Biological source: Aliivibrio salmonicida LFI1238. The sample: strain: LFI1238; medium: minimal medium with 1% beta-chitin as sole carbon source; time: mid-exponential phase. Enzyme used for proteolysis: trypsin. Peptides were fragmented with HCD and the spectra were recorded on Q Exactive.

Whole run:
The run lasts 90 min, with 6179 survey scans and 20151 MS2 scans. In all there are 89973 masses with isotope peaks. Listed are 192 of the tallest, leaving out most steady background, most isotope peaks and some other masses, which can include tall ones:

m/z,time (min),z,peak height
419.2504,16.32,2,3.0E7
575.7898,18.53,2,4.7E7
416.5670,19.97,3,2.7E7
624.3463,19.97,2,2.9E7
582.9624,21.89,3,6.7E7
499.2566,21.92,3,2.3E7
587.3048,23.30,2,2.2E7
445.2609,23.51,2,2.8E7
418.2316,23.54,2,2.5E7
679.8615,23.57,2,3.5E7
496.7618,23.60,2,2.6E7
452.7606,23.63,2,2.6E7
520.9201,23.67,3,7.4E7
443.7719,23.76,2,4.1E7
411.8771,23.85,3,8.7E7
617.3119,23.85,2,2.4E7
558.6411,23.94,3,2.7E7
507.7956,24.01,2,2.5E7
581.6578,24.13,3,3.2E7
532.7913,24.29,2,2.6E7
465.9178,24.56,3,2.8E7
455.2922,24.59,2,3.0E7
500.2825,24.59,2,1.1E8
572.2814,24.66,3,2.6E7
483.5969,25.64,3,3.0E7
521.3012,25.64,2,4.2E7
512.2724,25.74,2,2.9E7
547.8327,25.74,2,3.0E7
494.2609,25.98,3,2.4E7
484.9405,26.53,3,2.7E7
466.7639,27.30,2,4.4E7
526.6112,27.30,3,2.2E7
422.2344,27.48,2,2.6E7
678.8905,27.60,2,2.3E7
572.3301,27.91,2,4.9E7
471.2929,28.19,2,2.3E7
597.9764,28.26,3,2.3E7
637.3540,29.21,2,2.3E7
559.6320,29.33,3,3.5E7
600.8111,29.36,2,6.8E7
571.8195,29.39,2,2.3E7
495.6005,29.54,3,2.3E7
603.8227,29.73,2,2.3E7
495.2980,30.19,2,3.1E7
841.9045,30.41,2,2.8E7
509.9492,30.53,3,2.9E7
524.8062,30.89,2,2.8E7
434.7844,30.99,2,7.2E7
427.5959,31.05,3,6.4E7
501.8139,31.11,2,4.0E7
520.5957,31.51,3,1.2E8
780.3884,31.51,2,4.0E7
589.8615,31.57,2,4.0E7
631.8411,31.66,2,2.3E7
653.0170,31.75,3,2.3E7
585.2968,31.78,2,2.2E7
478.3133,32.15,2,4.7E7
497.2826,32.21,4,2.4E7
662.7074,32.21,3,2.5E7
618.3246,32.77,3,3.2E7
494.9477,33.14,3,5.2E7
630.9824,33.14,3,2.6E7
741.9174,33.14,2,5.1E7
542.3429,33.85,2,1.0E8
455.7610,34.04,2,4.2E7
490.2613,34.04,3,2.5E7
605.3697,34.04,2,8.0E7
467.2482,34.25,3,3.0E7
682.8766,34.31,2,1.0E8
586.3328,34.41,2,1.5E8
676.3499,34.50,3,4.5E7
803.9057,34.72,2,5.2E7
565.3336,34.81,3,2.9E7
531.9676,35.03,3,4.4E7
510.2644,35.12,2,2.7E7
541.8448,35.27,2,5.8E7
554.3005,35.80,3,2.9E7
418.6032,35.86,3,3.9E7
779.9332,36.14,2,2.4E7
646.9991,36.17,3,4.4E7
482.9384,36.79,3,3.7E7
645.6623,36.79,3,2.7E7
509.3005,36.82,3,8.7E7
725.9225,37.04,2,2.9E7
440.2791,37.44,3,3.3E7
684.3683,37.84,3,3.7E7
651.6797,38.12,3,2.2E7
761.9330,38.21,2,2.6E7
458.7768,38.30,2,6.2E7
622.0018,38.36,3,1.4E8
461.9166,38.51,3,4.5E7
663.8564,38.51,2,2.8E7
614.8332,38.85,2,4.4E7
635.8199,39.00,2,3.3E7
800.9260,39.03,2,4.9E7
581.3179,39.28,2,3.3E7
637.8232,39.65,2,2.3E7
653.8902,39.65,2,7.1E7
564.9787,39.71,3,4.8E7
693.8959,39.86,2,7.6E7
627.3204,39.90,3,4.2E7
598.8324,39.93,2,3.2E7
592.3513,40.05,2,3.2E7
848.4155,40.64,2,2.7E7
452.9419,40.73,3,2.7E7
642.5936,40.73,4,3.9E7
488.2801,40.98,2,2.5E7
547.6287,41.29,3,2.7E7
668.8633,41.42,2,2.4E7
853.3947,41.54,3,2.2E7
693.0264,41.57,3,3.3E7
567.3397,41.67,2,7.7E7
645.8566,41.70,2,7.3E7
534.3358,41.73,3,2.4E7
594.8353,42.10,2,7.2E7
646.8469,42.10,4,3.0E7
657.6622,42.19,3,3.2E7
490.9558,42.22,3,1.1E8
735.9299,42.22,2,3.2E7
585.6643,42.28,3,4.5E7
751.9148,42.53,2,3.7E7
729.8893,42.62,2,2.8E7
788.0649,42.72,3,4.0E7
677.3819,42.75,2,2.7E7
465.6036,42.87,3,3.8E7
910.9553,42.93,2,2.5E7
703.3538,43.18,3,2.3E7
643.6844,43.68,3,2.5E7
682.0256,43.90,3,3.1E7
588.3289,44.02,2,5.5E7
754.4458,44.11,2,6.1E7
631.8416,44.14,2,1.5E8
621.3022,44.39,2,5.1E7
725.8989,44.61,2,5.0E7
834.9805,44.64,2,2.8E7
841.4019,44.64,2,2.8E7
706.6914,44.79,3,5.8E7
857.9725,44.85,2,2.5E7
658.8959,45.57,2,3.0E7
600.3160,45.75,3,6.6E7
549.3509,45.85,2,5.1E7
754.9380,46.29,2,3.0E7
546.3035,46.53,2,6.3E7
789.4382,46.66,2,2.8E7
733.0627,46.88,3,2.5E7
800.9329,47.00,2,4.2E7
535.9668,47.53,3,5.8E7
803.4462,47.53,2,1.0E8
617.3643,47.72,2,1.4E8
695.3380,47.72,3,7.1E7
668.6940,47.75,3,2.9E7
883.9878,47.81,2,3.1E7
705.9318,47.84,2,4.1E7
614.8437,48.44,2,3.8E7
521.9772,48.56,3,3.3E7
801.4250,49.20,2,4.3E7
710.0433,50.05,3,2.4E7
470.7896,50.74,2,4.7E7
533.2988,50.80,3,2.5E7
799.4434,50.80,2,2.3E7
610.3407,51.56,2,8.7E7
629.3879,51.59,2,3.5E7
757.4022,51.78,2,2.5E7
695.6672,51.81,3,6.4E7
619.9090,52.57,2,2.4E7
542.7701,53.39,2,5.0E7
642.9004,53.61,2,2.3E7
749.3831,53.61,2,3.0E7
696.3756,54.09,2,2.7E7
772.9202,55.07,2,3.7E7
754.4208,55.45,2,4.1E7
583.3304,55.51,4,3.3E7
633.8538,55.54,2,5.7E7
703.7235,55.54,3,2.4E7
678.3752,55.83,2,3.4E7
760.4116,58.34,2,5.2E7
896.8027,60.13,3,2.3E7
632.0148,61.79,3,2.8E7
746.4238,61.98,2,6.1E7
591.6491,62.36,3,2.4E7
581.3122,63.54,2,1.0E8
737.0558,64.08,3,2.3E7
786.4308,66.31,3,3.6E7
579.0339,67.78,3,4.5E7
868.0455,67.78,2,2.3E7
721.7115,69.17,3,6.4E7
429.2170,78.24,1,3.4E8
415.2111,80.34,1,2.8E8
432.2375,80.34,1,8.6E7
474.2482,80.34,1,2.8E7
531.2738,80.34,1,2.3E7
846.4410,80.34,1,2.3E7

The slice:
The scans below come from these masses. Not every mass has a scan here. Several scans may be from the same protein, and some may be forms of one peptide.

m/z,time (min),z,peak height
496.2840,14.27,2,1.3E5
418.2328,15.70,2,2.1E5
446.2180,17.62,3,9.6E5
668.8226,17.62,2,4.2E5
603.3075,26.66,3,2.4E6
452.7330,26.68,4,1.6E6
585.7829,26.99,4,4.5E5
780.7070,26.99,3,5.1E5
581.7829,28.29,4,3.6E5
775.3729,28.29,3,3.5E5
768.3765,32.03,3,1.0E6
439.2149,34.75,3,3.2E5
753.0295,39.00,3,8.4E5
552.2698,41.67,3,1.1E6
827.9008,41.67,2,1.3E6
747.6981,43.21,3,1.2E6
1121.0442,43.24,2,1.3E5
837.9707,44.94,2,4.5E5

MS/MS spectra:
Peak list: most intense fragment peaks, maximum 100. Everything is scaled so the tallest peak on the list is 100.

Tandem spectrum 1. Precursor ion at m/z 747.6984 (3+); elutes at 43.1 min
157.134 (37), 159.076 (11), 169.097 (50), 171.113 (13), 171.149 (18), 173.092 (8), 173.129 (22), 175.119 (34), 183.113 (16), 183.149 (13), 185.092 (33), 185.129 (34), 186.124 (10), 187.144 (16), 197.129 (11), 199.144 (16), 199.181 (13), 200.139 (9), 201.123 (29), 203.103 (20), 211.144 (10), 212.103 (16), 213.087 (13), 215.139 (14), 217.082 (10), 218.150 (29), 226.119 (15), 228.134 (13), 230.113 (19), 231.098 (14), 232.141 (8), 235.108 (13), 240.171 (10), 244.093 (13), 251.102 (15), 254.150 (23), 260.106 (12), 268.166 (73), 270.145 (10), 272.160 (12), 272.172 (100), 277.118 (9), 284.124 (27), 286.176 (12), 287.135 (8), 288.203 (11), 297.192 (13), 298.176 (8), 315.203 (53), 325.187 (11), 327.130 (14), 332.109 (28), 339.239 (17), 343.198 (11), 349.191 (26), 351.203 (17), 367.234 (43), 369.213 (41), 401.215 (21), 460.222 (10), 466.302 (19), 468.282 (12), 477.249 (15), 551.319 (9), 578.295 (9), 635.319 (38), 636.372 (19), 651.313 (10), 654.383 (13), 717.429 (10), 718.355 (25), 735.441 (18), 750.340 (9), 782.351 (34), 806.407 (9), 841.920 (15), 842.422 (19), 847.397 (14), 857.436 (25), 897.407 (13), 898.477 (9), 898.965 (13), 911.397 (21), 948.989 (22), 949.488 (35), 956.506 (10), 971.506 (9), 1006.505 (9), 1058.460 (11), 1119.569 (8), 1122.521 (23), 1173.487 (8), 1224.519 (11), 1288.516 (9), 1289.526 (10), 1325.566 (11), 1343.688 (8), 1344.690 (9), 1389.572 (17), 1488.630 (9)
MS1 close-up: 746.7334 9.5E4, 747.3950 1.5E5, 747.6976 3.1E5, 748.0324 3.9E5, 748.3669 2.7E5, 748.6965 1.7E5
Labelled peaks: y2 +AK at 218.150; y3 +M at 349.191; y4 +Q at 477.249; y5 +T at 578.295; y6 +G at 635.319; y7 +M(ox) at 782.351; y8 +E at 911.397; y9 +F at 1058.460; y10 +D at 1173.487; y11 +D at 1288.516; y12 +T at 1389.572; y13 +V at 1488.630; b2 +LA at 185.129; b3 +T at 286.176; b7 at 654.383; y2-H2O at 200.139; y2-NH3 at 201.123; y4-NH3 at 460.222; y7-CH4SO at 718.355; y8-CH4SO at 847.397; y11-CH4SO at 1224.519; y12-CH4SO at 1325.566; b3-H2O at 268.166; b4-H2O at 369.213; b7-H2O at 636.372; b8-H2O at 735.441; a2 at 157.134; internal-TPA at 270.145; internal-GTQ at 287.135; internal-TDD at 332.109; internal-PAVV at 367.234; internal-PAVVV at 466.302; y11 M+1 at 1289.526
Candidate: LATTPAVVVTDDFEM(ox)GTQMAK (0.99)

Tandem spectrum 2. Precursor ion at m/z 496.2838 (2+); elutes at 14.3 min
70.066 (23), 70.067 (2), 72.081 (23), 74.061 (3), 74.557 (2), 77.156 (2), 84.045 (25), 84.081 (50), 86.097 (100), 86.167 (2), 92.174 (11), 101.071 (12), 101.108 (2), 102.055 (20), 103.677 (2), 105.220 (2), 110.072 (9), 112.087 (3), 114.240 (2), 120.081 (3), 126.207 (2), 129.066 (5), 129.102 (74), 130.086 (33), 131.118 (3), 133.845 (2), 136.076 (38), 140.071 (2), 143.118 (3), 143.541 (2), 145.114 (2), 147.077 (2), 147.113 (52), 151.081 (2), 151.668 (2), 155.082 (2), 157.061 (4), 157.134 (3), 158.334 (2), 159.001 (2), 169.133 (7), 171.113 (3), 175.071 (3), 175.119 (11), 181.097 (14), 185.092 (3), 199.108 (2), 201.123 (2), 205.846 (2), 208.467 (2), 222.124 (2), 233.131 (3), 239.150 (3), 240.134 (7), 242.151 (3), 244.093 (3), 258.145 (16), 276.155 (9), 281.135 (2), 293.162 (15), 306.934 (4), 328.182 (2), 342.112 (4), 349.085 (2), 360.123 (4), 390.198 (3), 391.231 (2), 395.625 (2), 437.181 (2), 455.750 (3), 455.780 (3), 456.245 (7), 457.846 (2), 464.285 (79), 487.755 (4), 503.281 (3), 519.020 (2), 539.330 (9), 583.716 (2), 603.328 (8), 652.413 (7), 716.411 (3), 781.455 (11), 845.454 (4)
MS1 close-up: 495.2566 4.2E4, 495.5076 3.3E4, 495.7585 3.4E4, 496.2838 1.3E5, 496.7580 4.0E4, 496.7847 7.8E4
Labelled peaks: y1 +K at 147.113; y2 +E at 276.155; b5 at 603.328; b6 +L at 716.411; b7 +E at 845.454; y1-H2O at 129.102; y1-NH3 at 130.086; y2-H2O at 258.145; b2-NH3 at 239.150; b5-CH4SO at 539.330; b5-H2O^2 at 293.162; b6-CH4SO at 652.413; b7-CH4SO at 781.455; prec-CH4SO^2 at 464.285; immonium V at 72.081; immonium E-H2O at 84.045; immonium K-NH3 at 84.081; immonium L/I at 86.097; immonium K at 101.108; immonium E at 102.055; immonium R-NH3 at 112.087
Candidate: RVLSM(ox)LEK (0.90)

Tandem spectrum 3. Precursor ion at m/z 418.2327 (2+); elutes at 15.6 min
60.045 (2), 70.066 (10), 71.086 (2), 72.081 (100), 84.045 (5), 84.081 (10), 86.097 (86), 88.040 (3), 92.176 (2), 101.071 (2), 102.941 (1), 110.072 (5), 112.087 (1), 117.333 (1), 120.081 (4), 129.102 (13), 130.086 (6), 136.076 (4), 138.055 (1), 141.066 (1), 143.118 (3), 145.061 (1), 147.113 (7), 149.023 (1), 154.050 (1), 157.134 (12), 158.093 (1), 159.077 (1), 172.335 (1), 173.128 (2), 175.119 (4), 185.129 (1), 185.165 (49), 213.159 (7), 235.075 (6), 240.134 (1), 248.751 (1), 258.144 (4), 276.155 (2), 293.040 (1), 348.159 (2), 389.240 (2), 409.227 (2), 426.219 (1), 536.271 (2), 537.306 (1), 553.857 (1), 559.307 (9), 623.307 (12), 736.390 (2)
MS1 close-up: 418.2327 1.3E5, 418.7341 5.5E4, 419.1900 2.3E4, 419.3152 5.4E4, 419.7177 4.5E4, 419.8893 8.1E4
Labelled peaks: y1 +K at 147.113; y2 +E at 276.155; y3 +L at 389.240; y4 +M(ox) at 536.271; y5 +S at 623.307; y6 +L at 736.390; b2 +VL at 213.159; y1-H2O at 129.102; y1-NH3 at 130.086; y2-H2O at 258.144; y5-CH4SO at 559.307; a2 at 185.165; prec-H2O^2 at 409.227; internal-SM(ox) at 235.075; internal-LSM(ox) at 348.159; immonium S at 60.045; immonium V at 72.081; immonium E-H2O at 84.045; immonium K-NH3 at 84.081; immonium L/I at 86.097
Candidate: VLSM(ox)LEK (0.99)

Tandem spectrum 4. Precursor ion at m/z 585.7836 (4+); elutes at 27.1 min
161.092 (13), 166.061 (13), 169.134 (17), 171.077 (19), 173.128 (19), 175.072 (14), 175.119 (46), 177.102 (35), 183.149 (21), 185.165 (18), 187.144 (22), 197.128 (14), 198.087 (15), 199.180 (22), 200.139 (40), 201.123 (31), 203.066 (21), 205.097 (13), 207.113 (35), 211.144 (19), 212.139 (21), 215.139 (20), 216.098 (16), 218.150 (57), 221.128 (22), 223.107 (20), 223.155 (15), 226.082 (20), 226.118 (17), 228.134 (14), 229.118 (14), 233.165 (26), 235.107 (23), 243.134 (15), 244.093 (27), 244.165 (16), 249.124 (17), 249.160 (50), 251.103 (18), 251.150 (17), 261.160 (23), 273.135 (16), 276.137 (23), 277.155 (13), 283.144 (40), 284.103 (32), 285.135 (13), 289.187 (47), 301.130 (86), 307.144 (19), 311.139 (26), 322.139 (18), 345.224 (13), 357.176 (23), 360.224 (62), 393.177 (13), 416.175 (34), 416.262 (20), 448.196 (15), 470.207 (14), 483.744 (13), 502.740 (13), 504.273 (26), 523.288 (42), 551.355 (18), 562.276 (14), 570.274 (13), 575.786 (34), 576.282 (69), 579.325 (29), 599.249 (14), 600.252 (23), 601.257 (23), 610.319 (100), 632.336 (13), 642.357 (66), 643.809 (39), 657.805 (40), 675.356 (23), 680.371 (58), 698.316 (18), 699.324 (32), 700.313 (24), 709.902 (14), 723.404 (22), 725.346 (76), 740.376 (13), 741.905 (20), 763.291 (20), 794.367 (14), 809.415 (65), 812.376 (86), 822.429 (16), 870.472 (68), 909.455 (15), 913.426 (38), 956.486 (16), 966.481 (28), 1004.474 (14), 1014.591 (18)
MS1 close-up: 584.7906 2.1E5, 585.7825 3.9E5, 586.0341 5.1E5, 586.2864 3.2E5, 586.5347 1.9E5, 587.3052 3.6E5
Labelled peaks: y2 +AK at 218.150; y3 +A at 289.187; y4 +A at 360.224; y5 +Y at 523.288; y6 +S at 610.319; y7 +D at 725.346; y8 +S at 812.376; y9 +T at 913.426; b2 +M(ox)K at 276.137; b6 at 763.291; b8 +KI at 1004.474; b8^2 at 502.740; b10^2 +FY at 657.805; y2-H2O at 200.139; y2-NH3 at 201.123; y8-H2O at 794.367; b2-CH4SO at 212.139; internal-SYA at 322.139; internal-SYAA at 393.177
Candidate: M(ox)KEDQDKIFYLTSDSYAAAK (0.99)
Likely interfering peptide: GASFETYAGIR [z=2] - y1 at 175.119; b3 at 216.098; y3 at 345.224; y4 at 416.262; y5 at 579.325; y6 at 680.371; y7 at 809.415; y8 at 956.486

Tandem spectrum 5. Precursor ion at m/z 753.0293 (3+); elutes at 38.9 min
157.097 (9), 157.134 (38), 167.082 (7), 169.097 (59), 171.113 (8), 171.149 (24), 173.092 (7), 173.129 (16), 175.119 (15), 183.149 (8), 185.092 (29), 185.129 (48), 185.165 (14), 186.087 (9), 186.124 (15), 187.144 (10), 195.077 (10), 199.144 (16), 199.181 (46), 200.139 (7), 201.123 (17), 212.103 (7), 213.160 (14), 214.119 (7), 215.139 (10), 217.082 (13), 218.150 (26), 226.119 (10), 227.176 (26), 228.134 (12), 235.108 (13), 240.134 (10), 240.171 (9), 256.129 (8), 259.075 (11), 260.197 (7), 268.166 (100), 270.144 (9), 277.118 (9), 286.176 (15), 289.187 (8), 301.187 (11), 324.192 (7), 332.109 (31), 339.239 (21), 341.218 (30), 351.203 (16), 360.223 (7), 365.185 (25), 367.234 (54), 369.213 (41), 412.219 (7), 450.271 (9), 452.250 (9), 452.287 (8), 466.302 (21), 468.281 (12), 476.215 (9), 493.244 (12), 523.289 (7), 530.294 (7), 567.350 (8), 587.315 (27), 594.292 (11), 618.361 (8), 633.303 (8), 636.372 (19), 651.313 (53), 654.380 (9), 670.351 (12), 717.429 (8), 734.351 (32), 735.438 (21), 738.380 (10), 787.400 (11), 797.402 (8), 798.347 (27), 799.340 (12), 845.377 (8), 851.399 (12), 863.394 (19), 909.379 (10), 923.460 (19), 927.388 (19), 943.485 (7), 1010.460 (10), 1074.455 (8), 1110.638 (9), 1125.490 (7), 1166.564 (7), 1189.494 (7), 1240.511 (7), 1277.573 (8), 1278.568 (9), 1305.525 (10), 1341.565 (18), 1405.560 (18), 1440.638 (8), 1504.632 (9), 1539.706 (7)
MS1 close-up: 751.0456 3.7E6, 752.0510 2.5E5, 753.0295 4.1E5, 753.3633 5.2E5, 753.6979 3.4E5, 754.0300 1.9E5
Relative to scan 1, the neutral mass is about 15.99 Da heavier. The peaks in common include that scan's b2, b3, b7 and y2. Shifted by that mass: scan 1's y3 to 365.185, y4 to 493.244, y5 to 594.292, y6 to 651.313, y7 to 798.347.
Labelled peaks: y2 +AK at 218.150; y3 +M(ox) at 365.185; y4 +Q at 493.244; y5 +T at 594.292; y6 +G at 651.313; y7 +M(ox) at 798.347; y8 +E at 927.388; y9 +F at 1074.455; y10 +D at 1189.494; y12 +TD at 1405.560; y13 +V at 1504.632; b2 +LA at 185.129; b3 +T at 286.176; b7 at 654.380; y2-H2O at 200.139; y2-NH3 at 201.123; y3-CH4SO at 301.187; y4-NH3 at 476.215; y5-CH4SO at 530.294; y6-CH4SO at 587.315; y6-H2O at 633.303; y7-CH4SO at 734.351; y8-CH4SO at 863.394; y8-H2O at 909.379; y9-CH4SO at 1010.460; y10-CH4SO at 1125.490; y11-CH4SO at 1240.511; y12-CH4SO at 1341.565; y13-CH4SO at 1440.638; y14-CH4SO at 1539.706; b3-H2O at 268.166; b4-H2O at 369.213; b7-H2O at 636.372; b8-H2O at 735.438; a2 at 157.134; internal-TPA at 270.144; internal-TDD at 332.109; internal-PAVV at 367.234; internal-PAVVV at 466.302; internal-PAVVVT at 567.350
Candidate: LATTPAVVVTDDFEM(ox)GTQM(ox)AK (0.99)

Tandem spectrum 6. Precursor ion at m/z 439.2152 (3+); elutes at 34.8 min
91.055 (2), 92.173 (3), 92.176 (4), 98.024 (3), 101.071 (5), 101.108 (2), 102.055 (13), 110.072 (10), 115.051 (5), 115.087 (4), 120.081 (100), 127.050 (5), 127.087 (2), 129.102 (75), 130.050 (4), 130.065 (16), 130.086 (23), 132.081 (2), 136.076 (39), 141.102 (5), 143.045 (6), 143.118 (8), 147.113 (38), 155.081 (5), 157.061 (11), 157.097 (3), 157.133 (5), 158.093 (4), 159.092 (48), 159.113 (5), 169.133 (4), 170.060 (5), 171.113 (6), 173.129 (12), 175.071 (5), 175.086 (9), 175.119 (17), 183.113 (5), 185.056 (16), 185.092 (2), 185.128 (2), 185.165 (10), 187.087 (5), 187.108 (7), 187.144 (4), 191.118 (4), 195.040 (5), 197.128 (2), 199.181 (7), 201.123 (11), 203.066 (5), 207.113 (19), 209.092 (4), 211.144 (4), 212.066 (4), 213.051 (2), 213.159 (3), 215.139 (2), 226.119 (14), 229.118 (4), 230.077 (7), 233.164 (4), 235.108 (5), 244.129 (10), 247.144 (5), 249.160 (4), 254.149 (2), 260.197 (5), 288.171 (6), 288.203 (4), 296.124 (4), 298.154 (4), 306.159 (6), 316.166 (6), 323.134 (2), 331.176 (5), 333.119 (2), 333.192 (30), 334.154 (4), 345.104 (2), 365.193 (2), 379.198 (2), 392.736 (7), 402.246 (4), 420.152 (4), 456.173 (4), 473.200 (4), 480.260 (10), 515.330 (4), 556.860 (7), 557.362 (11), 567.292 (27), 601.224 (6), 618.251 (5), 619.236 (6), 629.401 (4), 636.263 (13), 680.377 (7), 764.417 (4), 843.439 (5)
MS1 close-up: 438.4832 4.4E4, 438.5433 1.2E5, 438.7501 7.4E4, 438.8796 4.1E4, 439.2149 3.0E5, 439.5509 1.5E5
Labelled peaks: y1 +K at 147.113; y2 +W at 333.192; y3 +F at 480.260; y4 +S at 567.292; y5 +L at 680.377; y6 +Y at 843.439; b2 +DN at 230.077; b3 +D at 345.104; b4 +K at 473.200; b5 +Y at 636.263; y1-H2O at 129.102; y1-NH3 at 130.086; y2-NH3 at 316.166; b2-H2O at 212.066; b2-NH3 at 213.051; b4-NH3 at 456.173; b5-H2O at 618.251; b5-NH3 at 619.236; internal-LS-CO at 173.129; internal-LS-H2O at 183.113; internal-LS at 201.123; internal-SF-CO at 207.113; internal-SF at 235.108; internal-DK at 244.129; internal-FW-CO at 306.159; internal-FW at 334.154; immonium K at 101.108; immonium F at 120.081; immonium Y at 136.076; immonium W at 159.092
Candidate: DNDKYLSFWK (0.99)

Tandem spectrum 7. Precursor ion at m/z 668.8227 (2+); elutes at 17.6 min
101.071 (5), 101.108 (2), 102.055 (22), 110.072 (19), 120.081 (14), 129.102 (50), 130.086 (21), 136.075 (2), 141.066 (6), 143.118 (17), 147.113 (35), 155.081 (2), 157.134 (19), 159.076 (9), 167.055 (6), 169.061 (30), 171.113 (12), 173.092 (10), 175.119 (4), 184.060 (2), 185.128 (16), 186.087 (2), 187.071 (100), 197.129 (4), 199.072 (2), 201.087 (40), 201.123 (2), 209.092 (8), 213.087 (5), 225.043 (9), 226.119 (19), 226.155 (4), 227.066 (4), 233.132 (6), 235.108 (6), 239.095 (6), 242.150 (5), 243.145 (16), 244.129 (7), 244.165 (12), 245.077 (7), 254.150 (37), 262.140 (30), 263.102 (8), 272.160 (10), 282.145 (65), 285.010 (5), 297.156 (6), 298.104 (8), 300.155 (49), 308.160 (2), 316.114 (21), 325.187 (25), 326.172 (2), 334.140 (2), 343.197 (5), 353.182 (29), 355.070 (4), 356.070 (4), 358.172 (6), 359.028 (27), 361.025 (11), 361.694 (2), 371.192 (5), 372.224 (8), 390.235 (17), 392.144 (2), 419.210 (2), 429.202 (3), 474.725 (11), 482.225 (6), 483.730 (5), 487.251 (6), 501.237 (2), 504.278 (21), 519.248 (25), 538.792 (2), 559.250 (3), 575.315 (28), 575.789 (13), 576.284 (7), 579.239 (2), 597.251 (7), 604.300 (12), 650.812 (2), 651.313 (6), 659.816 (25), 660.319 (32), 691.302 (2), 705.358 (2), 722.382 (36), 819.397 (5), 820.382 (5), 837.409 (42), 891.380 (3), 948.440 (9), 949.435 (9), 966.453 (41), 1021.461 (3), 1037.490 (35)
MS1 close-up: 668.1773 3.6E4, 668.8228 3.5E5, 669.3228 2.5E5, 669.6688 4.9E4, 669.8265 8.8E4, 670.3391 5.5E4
Labelled peaks: y1 +K at 147.113; y2 +D at 262.140; y3 +K at 390.235; y4 +N at 504.278; y5 +A at 575.315; y6 +F at 722.382; y6^2 at 361.694; y7 +D at 837.409; y7^2 at 419.210; y8 +E at 966.453; y8^2 at 483.730; y9 +A at 1037.490; y9^2 at 519.248; y10^2 +L at 575.789; y11^2 +G at 604.300; b2 +EG at 187.071; b3 +L at 300.155; b4 +A at 371.192; y1-H2O at 129.102; y1-NH3 at 130.086; y2-H2O at 244.129; y3-H2O at 372.224; y4-NH3 at 487.251; y6-NH3 at 705.358; y7-H2O at 819.397; y7-NH3 at 820.382; y8-H2O at 948.440; y8-H2O^2 at 474.725; b2-H2O at 169.061; b3-H2O at 282.145; b4-H2O at 353.182; b5-H2O at 482.225; b6-H2O at 597.251; a1 at 102.055; a2 at 159.076; a3 at 272.160; a4 at 343.197; prec-H2O^2 at 659.816; internal-GL-CO at 143.118; internal-LA-CO at 157.134; internal-GL at 171.113; internal-AE-CO at 173.092; internal-LA at 185.128; internal-AN at 186.087; internal-AE at 201.087; internal-ED-H2O at 227.066; internal-DF-CO at 235.108; internal-GLA at 242.150; internal-NK at 243.145; internal-ED at 245.077; internal-DF at 263.102; internal-AED-H2O at 298.104; internal-AED at 316.114; internal-DFA at 334.140; internal-NKD at 358.172; internal-EDF at 392.144; immonium K at 101.108; immonium F at 120.081; prec-H2O^2 M+1 at 660.319; y8-H2O M+1 at 949.435
Candidate: EGLAEDFANKDK (0.99)

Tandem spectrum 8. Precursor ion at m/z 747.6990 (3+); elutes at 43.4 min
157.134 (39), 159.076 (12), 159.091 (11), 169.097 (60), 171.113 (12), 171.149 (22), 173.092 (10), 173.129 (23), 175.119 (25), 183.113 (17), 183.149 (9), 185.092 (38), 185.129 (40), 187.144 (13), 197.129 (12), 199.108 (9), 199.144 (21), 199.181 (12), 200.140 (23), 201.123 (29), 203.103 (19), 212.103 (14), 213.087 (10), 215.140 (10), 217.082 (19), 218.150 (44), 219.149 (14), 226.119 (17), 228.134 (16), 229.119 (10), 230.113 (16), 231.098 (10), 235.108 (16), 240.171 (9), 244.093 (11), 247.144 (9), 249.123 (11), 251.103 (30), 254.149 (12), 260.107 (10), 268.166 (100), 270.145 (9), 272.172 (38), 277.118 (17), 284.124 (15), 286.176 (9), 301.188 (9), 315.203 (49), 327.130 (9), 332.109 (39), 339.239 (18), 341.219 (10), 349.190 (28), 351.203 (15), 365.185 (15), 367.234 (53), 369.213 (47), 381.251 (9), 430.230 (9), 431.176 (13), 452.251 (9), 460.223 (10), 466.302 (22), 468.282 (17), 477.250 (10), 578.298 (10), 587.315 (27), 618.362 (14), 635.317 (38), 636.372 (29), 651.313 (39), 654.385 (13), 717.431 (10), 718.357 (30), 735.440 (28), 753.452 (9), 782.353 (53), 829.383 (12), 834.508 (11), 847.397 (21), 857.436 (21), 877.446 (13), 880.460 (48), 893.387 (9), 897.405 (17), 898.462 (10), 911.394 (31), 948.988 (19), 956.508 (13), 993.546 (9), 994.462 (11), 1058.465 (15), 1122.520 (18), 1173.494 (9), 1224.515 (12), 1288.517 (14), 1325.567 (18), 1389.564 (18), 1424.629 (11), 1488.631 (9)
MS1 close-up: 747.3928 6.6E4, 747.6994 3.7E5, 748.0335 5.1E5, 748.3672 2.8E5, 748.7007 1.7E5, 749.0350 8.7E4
The same precursor as scan 1 and at about the same time. The peaks in common include scan 1's y6, y7, y8, y9, y10, y11, y12 and y13.
Labelled peaks: y2 +AK at 218.150; y3 +M at 349.190; y4 +Q at 477.250; y5 +T at 578.298; y6 +G at 635.317; y7 +M(ox) at 782.353; y8 +E at 911.394; y9 +F at 1058.465; y10 +D at 1173.494; y11 +D at 1288.517; y12 +T at 1389.564; y13 +V at 1488.631; b2 +LA at 185.129; b3 +T at 286.176; b7 at 654.385; b8 +V at 753.452; y2-H2O at 200.140; y2-NH3 at 201.123; y4-NH3 at 460.223; y7-CH4SO at 718.357; y8-CH4SO at 847.397; y8-H2O at 893.387; y9-CH4SO at 994.462; y11-CH4SO at 1224.515; y12-CH4SO at 1325.567; y13-CH4SO at 1424.629; b3-H2O at 268.166; b4-H2O at 369.213; b7-H2O at 636.372; b8-H2O at 735.440; b9-H2O at 834.508; a2 at 157.134; internal-TPA at 270.145; internal-TDD at 332.109; internal-PAVV at 367.234; internal-VTDD at 431.176; internal-PAVVV at 466.302
Candidate: LATTPAVVVTDDFEM(ox)GTQMAK (0.99)

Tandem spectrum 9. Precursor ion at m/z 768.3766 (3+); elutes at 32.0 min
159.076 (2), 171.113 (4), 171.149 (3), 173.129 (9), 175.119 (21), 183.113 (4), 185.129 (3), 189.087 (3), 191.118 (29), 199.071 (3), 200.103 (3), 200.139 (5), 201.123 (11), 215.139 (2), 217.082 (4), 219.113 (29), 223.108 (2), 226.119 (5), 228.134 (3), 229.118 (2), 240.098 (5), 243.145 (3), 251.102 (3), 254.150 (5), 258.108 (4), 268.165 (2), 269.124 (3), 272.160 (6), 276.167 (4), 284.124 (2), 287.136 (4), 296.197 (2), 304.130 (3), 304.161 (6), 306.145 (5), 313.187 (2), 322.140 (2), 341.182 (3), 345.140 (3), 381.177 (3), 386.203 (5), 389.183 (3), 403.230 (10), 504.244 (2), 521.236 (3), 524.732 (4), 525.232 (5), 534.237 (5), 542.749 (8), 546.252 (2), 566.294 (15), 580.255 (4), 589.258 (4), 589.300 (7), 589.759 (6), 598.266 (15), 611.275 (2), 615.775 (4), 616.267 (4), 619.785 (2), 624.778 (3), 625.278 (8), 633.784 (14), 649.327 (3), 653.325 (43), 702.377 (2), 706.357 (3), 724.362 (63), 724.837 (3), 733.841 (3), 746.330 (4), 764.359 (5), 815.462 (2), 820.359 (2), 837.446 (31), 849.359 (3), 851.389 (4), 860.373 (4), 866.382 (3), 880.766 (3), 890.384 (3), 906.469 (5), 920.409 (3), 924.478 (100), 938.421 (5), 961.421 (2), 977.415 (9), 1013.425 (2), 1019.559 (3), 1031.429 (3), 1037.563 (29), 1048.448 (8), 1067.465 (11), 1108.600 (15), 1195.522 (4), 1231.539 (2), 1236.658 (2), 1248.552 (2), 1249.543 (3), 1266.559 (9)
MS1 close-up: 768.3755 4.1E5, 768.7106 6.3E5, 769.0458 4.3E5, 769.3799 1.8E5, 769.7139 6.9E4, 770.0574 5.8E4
Labelled peaks: y1 +R at 175.119; y2 +E at 304.161; y3 +V at 403.230; y4 +Y at 566.294; y5 +S at 653.325; y6 +A at 724.362; y7 +L at 837.446; y8 +S at 924.478; y9 +I at 1037.563; y10 +A at 1108.600; y11 +Q at 1236.658; b2 +FA at 219.113; b3 +S at 306.145; b5 +TN at 521.236; b6 +K at 649.327; b7 +D at 764.359; b8 +S at 851.389; b9 +S at 938.421; b10 +E at 1067.465; b10^2 at 534.237; b11 +Q at 1195.522; b11^2 at 598.266; b12 +A at 1266.559; b12^2 at 633.784; b14^2 +IS at 733.841; y2-NH3 at 287.136; y3-NH3 at 386.203; y6-H2O at 706.357; y8-H2O at 906.469; y9-H2O at 1019.559; b4-H2O at 389.183; b9-H2O at 920.409; b10-H2O^2 at 525.232; b11-H2O^2 at 589.258; b12-H2O at 1248.552; b12-NH3 at 1249.543; b12-H2O^2 at 624.778; b14-H2O^2 at 724.837; a2 at 191.118; internal-AS at 159.076; internal-IS-CO at 173.129; internal-IS-H2O at 183.113; internal-AI at 185.129; internal-ST at 189.087; internal-SE-H2O at 199.071; internal-QA at 200.103; internal-IS at 201.123; internal-SE at 217.082; internal-SY-CO at 223.108; internal-VE at 229.118; internal-EQ-H2O at 240.098; internal-NK at 243.145; internal-SY at 251.102; internal-AIS-H2O at 254.150; internal-EQ at 258.108; internal-AIS at 272.160; internal-ASY-H2O at 304.130; internal-QAI at 313.187; internal-ASY at 322.140; internal-SEQ at 345.140
Candidate: FASTNKDSSEQAISLASYVER (0.99)

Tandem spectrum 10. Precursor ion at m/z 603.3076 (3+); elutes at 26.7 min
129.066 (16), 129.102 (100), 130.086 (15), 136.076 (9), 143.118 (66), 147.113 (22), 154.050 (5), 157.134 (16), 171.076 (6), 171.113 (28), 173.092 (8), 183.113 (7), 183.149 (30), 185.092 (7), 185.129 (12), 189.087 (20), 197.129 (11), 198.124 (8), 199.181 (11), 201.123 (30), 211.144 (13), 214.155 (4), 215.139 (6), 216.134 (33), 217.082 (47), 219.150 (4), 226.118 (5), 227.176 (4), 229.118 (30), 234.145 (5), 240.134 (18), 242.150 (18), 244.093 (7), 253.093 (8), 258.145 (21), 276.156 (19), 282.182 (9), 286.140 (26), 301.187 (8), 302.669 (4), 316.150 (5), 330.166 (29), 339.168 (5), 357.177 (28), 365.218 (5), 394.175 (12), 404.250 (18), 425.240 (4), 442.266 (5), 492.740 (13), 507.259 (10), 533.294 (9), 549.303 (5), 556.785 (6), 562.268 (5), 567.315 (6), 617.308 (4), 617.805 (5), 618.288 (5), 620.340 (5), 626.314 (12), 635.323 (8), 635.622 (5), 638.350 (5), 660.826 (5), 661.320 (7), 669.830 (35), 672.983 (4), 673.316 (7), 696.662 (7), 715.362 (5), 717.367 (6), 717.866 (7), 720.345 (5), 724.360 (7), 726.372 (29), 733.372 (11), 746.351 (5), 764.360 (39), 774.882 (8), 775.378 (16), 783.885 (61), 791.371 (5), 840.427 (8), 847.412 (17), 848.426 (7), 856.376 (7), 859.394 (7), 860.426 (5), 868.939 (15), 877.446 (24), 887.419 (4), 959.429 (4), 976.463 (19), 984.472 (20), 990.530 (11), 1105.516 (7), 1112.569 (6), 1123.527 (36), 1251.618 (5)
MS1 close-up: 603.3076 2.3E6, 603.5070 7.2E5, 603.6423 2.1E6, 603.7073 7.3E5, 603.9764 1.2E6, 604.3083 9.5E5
Labelled peaks: y1 +K at 147.113; y2 +E at 276.156; y3 +K at 404.250; y4 +E at 533.294; y5^2 +A at 302.669; y6 +E at 733.372; y7 +N at 847.412; y8 +E at 976.463; y9 +F at 1123.527; y9^2 at 562.268; y10 +K at 1251.618; y10^2 at 626.314; y11^2 +S at 669.830; y12^2 +L at 726.372; y13^2 +D at 783.885; y14^2 +L at 840.427; y15^2 +G at 868.939; b2 +AG at 129.066; b3 +L at 242.150; b4 +D at 357.177; y1-H2O at 129.102; y1-NH3 at 130.086; y2-H2O at 258.145; y6-H2O at 715.362; y8-NH3 at 959.429; y9-H2O at 1105.516; y10-H2O^2 at 617.308; y10-NH3^2 at 617.805; y11-H2O^2 at 660.826; y11-NH3^2 at 661.320; y12-H2O^2 at 717.367; y12-NH3^2 at 717.866; y13-H2O^2 at 774.882; y13-NH3^2 at 775.378; y15-NH3^2 at 860.426; b4-H2O at 339.168; a3 at 214.155; internal-GLD at 286.140; internal-DLS at 316.150
Candidate: AGLDLSKFENEAEKEK (0.99)
Likely interfering peptide: SELIEQLC(cam)SK [z=2] - b2 at 217.082; y2 at 234.145; b3 at 330.166; y3 at 394.175; y4 at 507.259; y6 at 764.360; y7 at 877.446; y8 at 990.530

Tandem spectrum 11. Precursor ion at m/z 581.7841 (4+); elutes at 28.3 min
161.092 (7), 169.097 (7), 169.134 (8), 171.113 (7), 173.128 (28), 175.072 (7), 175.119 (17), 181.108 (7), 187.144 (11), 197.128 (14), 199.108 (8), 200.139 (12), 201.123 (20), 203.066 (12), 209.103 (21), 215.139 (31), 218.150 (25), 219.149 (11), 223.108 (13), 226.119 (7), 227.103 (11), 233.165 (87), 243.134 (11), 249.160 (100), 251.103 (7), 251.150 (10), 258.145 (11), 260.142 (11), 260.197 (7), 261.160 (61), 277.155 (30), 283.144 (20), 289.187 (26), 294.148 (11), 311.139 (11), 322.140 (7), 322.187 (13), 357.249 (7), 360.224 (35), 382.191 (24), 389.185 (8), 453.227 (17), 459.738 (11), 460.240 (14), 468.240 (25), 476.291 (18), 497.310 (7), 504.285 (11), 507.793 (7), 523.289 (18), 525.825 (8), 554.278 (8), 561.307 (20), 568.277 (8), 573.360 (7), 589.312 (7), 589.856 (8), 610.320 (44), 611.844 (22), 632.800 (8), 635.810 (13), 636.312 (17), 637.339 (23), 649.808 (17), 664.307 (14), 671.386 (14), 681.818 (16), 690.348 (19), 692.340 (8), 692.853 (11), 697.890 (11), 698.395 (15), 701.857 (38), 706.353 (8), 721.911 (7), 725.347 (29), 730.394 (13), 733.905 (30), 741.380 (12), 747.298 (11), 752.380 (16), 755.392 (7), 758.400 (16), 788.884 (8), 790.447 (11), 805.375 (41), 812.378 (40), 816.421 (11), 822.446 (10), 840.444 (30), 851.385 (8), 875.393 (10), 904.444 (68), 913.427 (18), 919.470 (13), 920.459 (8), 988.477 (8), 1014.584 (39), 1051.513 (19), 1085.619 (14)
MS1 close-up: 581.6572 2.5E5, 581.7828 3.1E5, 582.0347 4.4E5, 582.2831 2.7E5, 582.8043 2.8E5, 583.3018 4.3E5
Against scan 4, the neutral mass is about 16.00 Da lighter. Recurring here: that scan's y2, y3, y4, y5, y6, y7, y8 and y9. Moved by the same mass, divided by the ion's charge: that scan's b2 to 260.142, b6 to 747.298, b8 to 988.477, b10^2 to 649.808.
Labelled peaks: y2 +AK at 218.150; y3 +A at 289.187; y4 +A at 360.224; y5 +Y at 523.289; y6 +S at 610.320; y7 +D at 725.347; y8 +S at 812.378; y9 +T at 913.427; b2 +MK at 260.142; b3 +E at 389.185; b6 +DQD at 747.298; b7 +K at 875.393; b8 +I at 988.477; b9^2 +F at 568.277; b10^2 +Y at 649.808; b11^2 +L at 706.353; y2-H2O at 200.139; y2-NH3 at 201.123
Candidate: MKEDQDKIFYLTSDSYAAAK (0.99)

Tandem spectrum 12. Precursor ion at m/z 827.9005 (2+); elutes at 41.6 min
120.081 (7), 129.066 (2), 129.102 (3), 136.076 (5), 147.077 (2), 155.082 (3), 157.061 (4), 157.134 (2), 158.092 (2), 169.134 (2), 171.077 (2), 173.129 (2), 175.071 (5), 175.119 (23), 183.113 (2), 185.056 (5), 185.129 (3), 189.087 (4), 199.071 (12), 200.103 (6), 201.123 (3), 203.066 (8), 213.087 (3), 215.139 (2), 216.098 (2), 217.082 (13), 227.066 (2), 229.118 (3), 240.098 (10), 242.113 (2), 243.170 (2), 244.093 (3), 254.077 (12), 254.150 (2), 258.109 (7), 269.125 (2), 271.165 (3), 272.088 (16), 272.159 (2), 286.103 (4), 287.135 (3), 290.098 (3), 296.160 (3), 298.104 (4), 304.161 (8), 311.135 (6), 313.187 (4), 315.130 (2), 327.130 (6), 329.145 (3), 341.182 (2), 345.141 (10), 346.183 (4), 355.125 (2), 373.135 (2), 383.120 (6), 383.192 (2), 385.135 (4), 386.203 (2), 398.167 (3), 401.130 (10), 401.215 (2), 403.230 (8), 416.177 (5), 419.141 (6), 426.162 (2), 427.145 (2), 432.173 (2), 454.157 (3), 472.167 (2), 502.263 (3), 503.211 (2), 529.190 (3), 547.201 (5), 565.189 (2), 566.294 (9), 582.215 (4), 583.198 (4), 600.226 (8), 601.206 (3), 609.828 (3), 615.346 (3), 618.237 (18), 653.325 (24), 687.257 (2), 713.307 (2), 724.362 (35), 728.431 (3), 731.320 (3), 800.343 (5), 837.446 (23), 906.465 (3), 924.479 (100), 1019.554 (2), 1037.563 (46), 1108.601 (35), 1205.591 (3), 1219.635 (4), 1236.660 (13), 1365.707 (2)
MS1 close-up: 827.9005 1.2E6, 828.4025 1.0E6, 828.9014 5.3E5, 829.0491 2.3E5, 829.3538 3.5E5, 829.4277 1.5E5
Relative to scan 9, the neutral mass is about 648.32 Da lighter. The peaks in common include scan 9's y4, y5, y6, y7, y8, y9, y10 and y11. Moved by the same mass: scan 9's b8 to 203.066 (b2 here), b9 to 290.098 (b3 here), b10 to 419.141 (b4 here), b11 to 547.201 (b5 here), b12 to 618.237 (b6 here).
Labelled peaks: y1 +R at 175.119; y2 +E at 304.161; y3 +V at 403.230; y4 +Y at 566.294; y5 +S at 653.325; y6 +A at 724.362; y7 +L at 837.446; y8 +S at 924.479; y9 +I at 1037.563; y10 +A at 1108.601; y11 +Q at 1236.660; y12 +E at 1365.707; b2 +DS at 203.066; b3 +S at 290.098; b4 +E at 419.141; b5 +Q at 547.201; b6 +A at 618.237; b7 +I at 731.320; y1-NH3 at 158.092; y2-NH3 at 287.135; y3-NH3 at 386.203; y8-H2O at 906.465; y9-H2O at 1019.554; y11-NH3 at 1219.635; y11-H2O^2 at 609.828; b2-H2O at 185.056; b3-H2O at 272.088; b4-H2O at 401.130; b5-H2O at 529.190; b6-H2O at 600.226; b6-NH3 at 601.206; b7-H2O at 713.307; b8-H2O at 800.343; a2 at 175.071; internal-AI-CO at 157.134; internal-IS-CO at 173.129; internal-IS-H2O at 183.113; internal-AI at 185.129; internal-SE-CO at 189.087; internal-SE-H2O at 199.071; internal-QA at 200.103; internal-IS at 201.123; internal-SE at 217.082; internal-VE at 229.118; internal-EQ-H2O at 240.098; internal-AIS-H2O at 254.150; internal-EQ at 258.109; internal-AIS at 272.159; internal-EQA-H2O at 311.135; internal-QAI at 313.187; internal-SEQ-H2O at 327.130; internal-EQA at 329.145; internal-SEQ at 345.141; internal-SEQA at 416.177; internal-SSEQ at 432.173; immonium Y at 136.076
Candidate: DSSEQAISLASYVER (0.99)

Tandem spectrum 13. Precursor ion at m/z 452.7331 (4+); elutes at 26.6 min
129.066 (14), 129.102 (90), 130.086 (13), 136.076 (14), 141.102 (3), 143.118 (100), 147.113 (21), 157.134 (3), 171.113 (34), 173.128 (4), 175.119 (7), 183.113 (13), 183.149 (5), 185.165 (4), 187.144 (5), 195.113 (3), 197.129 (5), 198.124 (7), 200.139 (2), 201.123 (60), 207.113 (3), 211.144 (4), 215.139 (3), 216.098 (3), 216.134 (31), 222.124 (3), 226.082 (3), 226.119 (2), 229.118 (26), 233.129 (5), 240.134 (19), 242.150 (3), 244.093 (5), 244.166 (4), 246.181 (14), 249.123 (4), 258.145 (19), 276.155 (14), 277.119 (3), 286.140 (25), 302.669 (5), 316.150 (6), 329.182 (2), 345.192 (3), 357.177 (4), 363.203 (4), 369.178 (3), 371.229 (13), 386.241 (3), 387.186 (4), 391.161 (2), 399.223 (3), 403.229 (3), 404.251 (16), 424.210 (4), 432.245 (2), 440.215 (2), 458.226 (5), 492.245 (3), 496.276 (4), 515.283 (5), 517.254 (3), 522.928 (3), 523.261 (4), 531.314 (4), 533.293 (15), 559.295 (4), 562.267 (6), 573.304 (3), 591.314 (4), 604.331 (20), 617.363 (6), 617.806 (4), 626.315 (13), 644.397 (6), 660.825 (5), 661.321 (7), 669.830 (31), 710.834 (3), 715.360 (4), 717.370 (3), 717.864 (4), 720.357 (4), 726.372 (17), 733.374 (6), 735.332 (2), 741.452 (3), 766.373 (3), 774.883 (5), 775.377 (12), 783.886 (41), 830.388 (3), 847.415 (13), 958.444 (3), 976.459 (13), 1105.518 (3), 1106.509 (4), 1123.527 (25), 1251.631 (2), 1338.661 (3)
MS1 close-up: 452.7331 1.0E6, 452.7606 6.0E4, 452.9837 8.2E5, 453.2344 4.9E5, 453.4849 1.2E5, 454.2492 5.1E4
The same neutral mass as scan 10, at another charge and at about the same time. Shared peaks include scan 10's y8, y9, y9^2, y10, y10^2, y11^2, y12^2 and y13^2.
Labelled peaks: y1 +K at 147.113; y2 +E at 276.155; y3 +K at 404.251; y4 +E at 533.293; y5 +A at 604.331; y5^2 at 302.669; y6 +E at 733.374; y7 +N at 847.415; y7^2 at 424.210; y8 +E at 976.459; y9 +F at 1123.527; y9^2 at 562.267; y10 +K at 1251.631; y10^2 at 626.315; y11 +S at 1338.661; y11^2 at 669.830; y12^2 +L at 726.372; y13^2 +D at 783.886; y13^3 at 522.928; b2 +AG at 129.066; b3 +L at 242.150; b4 +D at 357.177; y1-H2O at 129.102; y1-NH3 at 130.086; y2-H2O at 258.145; y3-H2O at 386.241; y4-H2O at 515.283; y6-H2O at 715.360; y7-NH3 at 830.388; y8-H2O at 958.444; y9-H2O at 1105.518; y9-NH3 at 1106.509; y10-NH3^2 at 617.806; y11-H2O^2 at 660.825; y11-NH3^2 at 661.321; y12-H2O^2 at 717.370; y12-NH3^2 at 717.864; y13-H2O^2 at 774.883; y13-NH3^2 at 775.377; a4 at 329.182; internal-GLD at 286.140; internal-DLS at 316.150; internal-SKF-H2O at 345.192; internal-SKF at 363.203; internal-EKE-H2O at 369.178; internal-EKE at 387.186; internal-FEN at 391.161; internal-GLDL at 399.223; internal-EAEK at 458.226; internal-SKFE at 492.245; y13^3 M+1 at 523.261
Candidate: AGLDLSKFENEAEKEK (0.99)

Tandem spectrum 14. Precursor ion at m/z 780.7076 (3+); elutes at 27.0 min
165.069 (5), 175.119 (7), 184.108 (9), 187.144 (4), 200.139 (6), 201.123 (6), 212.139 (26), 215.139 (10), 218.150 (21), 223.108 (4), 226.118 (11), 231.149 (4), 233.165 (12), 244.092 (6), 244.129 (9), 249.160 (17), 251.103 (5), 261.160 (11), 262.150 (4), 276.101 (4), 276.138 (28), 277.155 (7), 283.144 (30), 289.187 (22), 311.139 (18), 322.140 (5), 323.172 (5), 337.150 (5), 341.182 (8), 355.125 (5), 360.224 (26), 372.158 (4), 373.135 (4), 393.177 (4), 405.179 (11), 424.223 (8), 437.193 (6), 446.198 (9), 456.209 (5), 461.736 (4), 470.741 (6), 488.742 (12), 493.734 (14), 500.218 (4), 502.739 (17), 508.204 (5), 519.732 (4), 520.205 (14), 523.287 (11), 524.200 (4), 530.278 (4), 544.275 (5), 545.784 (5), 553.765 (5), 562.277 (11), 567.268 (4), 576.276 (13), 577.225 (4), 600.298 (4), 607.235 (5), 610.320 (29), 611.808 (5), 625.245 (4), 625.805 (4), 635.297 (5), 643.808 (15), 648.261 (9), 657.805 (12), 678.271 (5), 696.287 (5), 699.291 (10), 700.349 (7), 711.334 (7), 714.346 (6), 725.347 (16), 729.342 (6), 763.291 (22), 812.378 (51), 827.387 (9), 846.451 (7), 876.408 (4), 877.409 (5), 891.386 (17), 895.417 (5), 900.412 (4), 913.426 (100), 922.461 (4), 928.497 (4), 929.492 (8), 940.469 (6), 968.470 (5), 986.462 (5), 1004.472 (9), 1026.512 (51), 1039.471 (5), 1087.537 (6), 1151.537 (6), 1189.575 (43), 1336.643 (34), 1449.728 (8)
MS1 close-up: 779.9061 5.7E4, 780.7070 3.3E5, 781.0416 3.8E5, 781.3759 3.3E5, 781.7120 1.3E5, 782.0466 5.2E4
Same neutral mass as scan 4, at another charge and at about the same time. The peaks in common include scan 4's y2, y3, y4, y5, y6, y7, y8 and y9.
Labelled peaks: y2 +AK at 218.150; y3 +A at 289.187; y4 +A at 360.224; y5 +Y at 523.287; y5^2 at 262.150; y6 +S at 610.320; y7 +D at 725.347; y8 +S at 812.378; y9 +T at 913.426; y10 +L at 1026.512; y11 +Y at 1189.575; y12 +F at 1336.643; y13 +I at 1449.728; y17^2 at 968.470; b2 +M(ox)K at 276.138; b3 +E at 405.179; b4 +D at 520.205; b5 +Q at 648.261; b6 +D at 763.291; b7 +K at 891.386; b7^2 at 446.198; b8 +I at 1004.472; b8^2 at 502.739; b9 +F at 1151.537; b9^2 at 576.276; b10^2 +Y at 657.805; b11^2 +L at 714.346; y2-H2O at 200.139; y2-NH3 at 201.123; y9-H2O at 895.417; b2-CH4SO at 212.139; b3-CH4SO at 341.182; b4-CH4SO at 456.209; b6-CH4SO at 699.291; b7-CH4SO at 827.387; b7-H2O^2 at 437.193; b8-CH4SO at 940.469; b8-H2O at 986.462; b8-H2O^2 at 493.734; b9-CH4SO at 1087.537; b9-H2O^2 at 567.268; b15-H2O^2 at 900.412; internal-LT-CO at 187.144; internal-LT at 215.139; internal-SY-CO at 223.108; internal-IF-CO at 233.165; internal-DQ at 244.092; internal-DK at 244.129; internal-YL-CO at 249.160; internal-SY at 251.103; internal-IF at 261.160; internal-YL at 277.155; internal-FY-CO at 283.144; internal-FY at 311.139; internal-SYA at 322.140; internal-EDQ-H2O at 355.125; internal-EDQ at 373.135; internal-SYAA at 393.177; internal-IFY at 424.223
Candidate: M(ox)KEDQDKIFYLTSDSYAAAK (0.99)

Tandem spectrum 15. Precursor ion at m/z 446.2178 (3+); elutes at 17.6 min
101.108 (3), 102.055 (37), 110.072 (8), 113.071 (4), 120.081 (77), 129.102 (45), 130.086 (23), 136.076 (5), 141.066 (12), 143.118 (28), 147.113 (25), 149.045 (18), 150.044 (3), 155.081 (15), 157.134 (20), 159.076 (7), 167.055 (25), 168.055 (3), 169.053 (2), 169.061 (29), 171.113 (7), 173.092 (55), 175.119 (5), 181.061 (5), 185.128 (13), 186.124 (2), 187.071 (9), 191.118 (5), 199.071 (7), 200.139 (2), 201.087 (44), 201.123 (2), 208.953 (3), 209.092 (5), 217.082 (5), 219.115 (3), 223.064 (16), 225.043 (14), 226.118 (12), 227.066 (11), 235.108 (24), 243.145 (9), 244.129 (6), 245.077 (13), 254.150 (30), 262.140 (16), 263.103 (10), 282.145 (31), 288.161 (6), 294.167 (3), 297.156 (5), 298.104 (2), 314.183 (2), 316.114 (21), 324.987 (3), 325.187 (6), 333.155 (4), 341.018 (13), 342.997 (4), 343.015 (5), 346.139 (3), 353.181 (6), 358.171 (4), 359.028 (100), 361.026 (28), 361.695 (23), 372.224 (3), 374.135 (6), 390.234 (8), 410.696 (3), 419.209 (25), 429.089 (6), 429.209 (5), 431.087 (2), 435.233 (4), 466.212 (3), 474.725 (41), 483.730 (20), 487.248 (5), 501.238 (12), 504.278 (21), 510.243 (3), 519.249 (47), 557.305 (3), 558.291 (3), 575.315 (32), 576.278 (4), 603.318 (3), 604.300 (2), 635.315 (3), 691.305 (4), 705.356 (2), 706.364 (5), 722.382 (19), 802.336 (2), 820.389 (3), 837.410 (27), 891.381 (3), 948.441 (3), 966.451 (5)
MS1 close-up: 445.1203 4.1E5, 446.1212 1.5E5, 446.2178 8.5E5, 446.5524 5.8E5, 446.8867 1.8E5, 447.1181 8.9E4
The same neutral mass as scan 7, at another charge and at about the same time. The peaks in common include scan 7's y6, y6^2, y7, y7^2, y8, y8^2, y9^2 and y11^2.
Labelled peaks: y1 +K at 147.113; y2 +D at 262.140; y3 +K at 390.234; y4 +N at 504.278; y5 +A at 575.315; y5^2 at 288.161; y6 +F at 722.382; y6^2 at 361.695; y7 +D at 837.410; y7^2 at 419.209; y8 +E at 966.451; y8^2 at 483.730; y9^2 +A at 519.249; y11^2 +GL at 604.300; b2 +EG at 187.071; y1-H2O at 129.102; y1-NH3 at 130.086; y2-H2O at 244.129; y3-H2O at 372.224; y4-NH3 at 487.248; y5-H2O at 557.305; y5-NH3 at 558.291; y6-NH3 at 705.356; y7-NH3 at 820.389; y7-NH3^2 at 410.696; y8-H2O at 948.441; y8-H2O^2 at 474.725; y9-H2O^2 at 510.243; b2-H2O at 169.061; b3-H2O at 282.145; b4-H2O at 353.181; a1 at 102.055; a2 at 159.076; internal-GL-CO at 143.118; internal-LA-CO at 157.134; internal-GL at 171.113; internal-AE-CO at 173.092; internal-LA at 185.128; internal-FA-CO at 191.118; internal-AE at 201.087; internal-ED-CO at 217.082; internal-FA at 219.115; internal-ED-H2O at 227.066; internal-DF-CO at 235.108; internal-NK at 243.145; internal-ED at 245.077; internal-DF at 263.103; internal-AED-H2O at 298.104; internal-ANK at 314.183; internal-AED at 316.114; internal-FAN at 333.155; internal-NKD at 358.171; internal-ANKD at 429.209; immonium K at 101.108; immonium F at 120.081
Candidate: EGLAEDFANKDK (0.99)

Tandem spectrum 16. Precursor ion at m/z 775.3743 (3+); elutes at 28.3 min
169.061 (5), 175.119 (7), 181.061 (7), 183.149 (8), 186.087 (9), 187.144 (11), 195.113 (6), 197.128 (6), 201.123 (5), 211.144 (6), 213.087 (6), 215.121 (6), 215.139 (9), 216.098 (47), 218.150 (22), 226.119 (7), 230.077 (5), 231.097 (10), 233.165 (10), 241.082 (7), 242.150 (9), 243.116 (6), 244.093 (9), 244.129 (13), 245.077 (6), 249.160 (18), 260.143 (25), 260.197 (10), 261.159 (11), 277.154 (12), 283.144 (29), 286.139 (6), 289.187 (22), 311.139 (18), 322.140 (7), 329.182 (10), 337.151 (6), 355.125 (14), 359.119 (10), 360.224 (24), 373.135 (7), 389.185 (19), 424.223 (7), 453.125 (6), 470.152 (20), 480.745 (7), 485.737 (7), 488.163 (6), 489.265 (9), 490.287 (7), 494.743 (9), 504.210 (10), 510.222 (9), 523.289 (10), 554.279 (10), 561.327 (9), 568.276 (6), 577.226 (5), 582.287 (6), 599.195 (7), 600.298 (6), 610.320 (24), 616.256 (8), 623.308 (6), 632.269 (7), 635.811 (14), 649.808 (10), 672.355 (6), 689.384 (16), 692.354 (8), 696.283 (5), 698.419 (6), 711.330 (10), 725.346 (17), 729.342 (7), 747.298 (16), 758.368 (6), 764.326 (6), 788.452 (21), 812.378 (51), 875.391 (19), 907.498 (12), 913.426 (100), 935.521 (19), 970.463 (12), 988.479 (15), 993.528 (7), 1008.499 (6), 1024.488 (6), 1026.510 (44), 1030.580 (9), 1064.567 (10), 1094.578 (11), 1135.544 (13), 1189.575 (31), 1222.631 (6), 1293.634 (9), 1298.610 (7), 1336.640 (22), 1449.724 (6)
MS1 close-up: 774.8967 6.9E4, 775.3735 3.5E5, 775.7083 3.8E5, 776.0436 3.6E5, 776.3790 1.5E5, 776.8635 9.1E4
Same neutral mass as scan 11, in a different charge state and at about the same time. Shared peaks include scan 11's y2, y3, y4, y5, y6, y7, y8 and y9.
Labelled peaks: y2 +AK at 218.150; y3 +A at 289.187; y4 +A at 360.224; y5 +Y at 523.289; y6 +S at 610.320; y7 +D at 725.346; y8 +S at 812.378; y9 +T at 913.426; y10 +L at 1026.510; y11 +Y at 1189.575; y12 +F at 1336.640; y13 +I at 1449.724; b2 +MK at 260.143; b3 +E at 389.185; b4 +D at 504.210; b5 +Q at 632.269; b6 +D at 747.298; b7 +K at 875.391; b8 +I at 988.479; b8^2 at 494.743; b9 +F at 1135.544; b9^2 at 568.276; b10 +Y at 1298.610; b10^2 at 649.808; y2-NH3 at 201.123; y10-H2O at 1008.499; b2-NH3 at 243.116; b8-H2O at 970.463; b8-H2O^2 at 485.737; internal-LT-CO at 187.144; internal-LT-H2O at 197.128; internal-LT at 215.139; internal-IF-CO at 233.165; internal-DQ at 244.093; internal-DK at 244.129; internal-ED at 245.077; internal-YL-CO at 249.160; internal-IF at 261.159; internal-YL at 277.154; internal-FY-CO at 283.144; internal-FY at 311.139; internal-SYA at 322.140; internal-EDQ-H2O at 355.125; internal-DQD at 359.119; internal-EDQ at 373.135; internal-IFY at 424.223; internal-EDQD at 488.163
Candidate: MKEDQDKIFYLTSDSYAAAK (0.99)
Likely interfering peptide: SQIQTGSILIESM(ox)K [z=2] - b2 at 216.098; b3 at 329.182; y4 at 510.222; y5 at 623.308; y9 at 993.528; y10 at 1094.578; y11 at 1222.631

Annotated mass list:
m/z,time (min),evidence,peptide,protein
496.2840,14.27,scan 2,RVLSM(ox)LEK,htpG
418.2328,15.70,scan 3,VLSM(ox)LEK,htpG
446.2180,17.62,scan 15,EGLAEDFANKDK,htpG
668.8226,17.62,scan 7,EGLAEDFANKDK,htpG
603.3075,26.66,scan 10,AGLDLSKFENEAEKEK,htpG
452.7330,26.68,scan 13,AGLDLSKFENEAEKEK,htpG
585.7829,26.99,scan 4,M(ox)KEDQDKIFYLTSDSYAAAK,htpG
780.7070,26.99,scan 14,M(ox)KEDQDKIFYLTSDSYAAAK,htpG
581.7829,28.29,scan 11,MKEDQDKIFYLTSDSYAAAK,htpG
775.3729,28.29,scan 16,MKEDQDKIFYLTSDSYAAAK,htpG
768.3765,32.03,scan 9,FASTNKDSSEQAISLASYVER,htpG
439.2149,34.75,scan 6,DNDKYLSFWK,htpG
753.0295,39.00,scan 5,LATTPAVVVTDDFEM(ox)GTQM(ox)AK,htpG
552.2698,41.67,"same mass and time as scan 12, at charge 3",DSSEQAISLASYVER,htpG
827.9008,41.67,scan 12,DSSEQAISLASYVER,htpG
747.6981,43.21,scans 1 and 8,LATTPAVVVTDDFEM(ox)GTQMAK,htpG
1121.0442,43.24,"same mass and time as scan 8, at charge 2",LATTPAVVVTDDFEM(ox)GTQMAK,htpG
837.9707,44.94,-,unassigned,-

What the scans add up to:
- Scans 1, 2, 3, 4, 5, 6, 7, 8, 9, 10, 11, 12, 13, 14, 15 and 16: 9 peptides of Chaperone protein HtpG (htpG, B6EHJ9). These scans cover residues 362-369, 374-383, 391-402, 409-449, 493-508 and 540-560 of its 632 residues.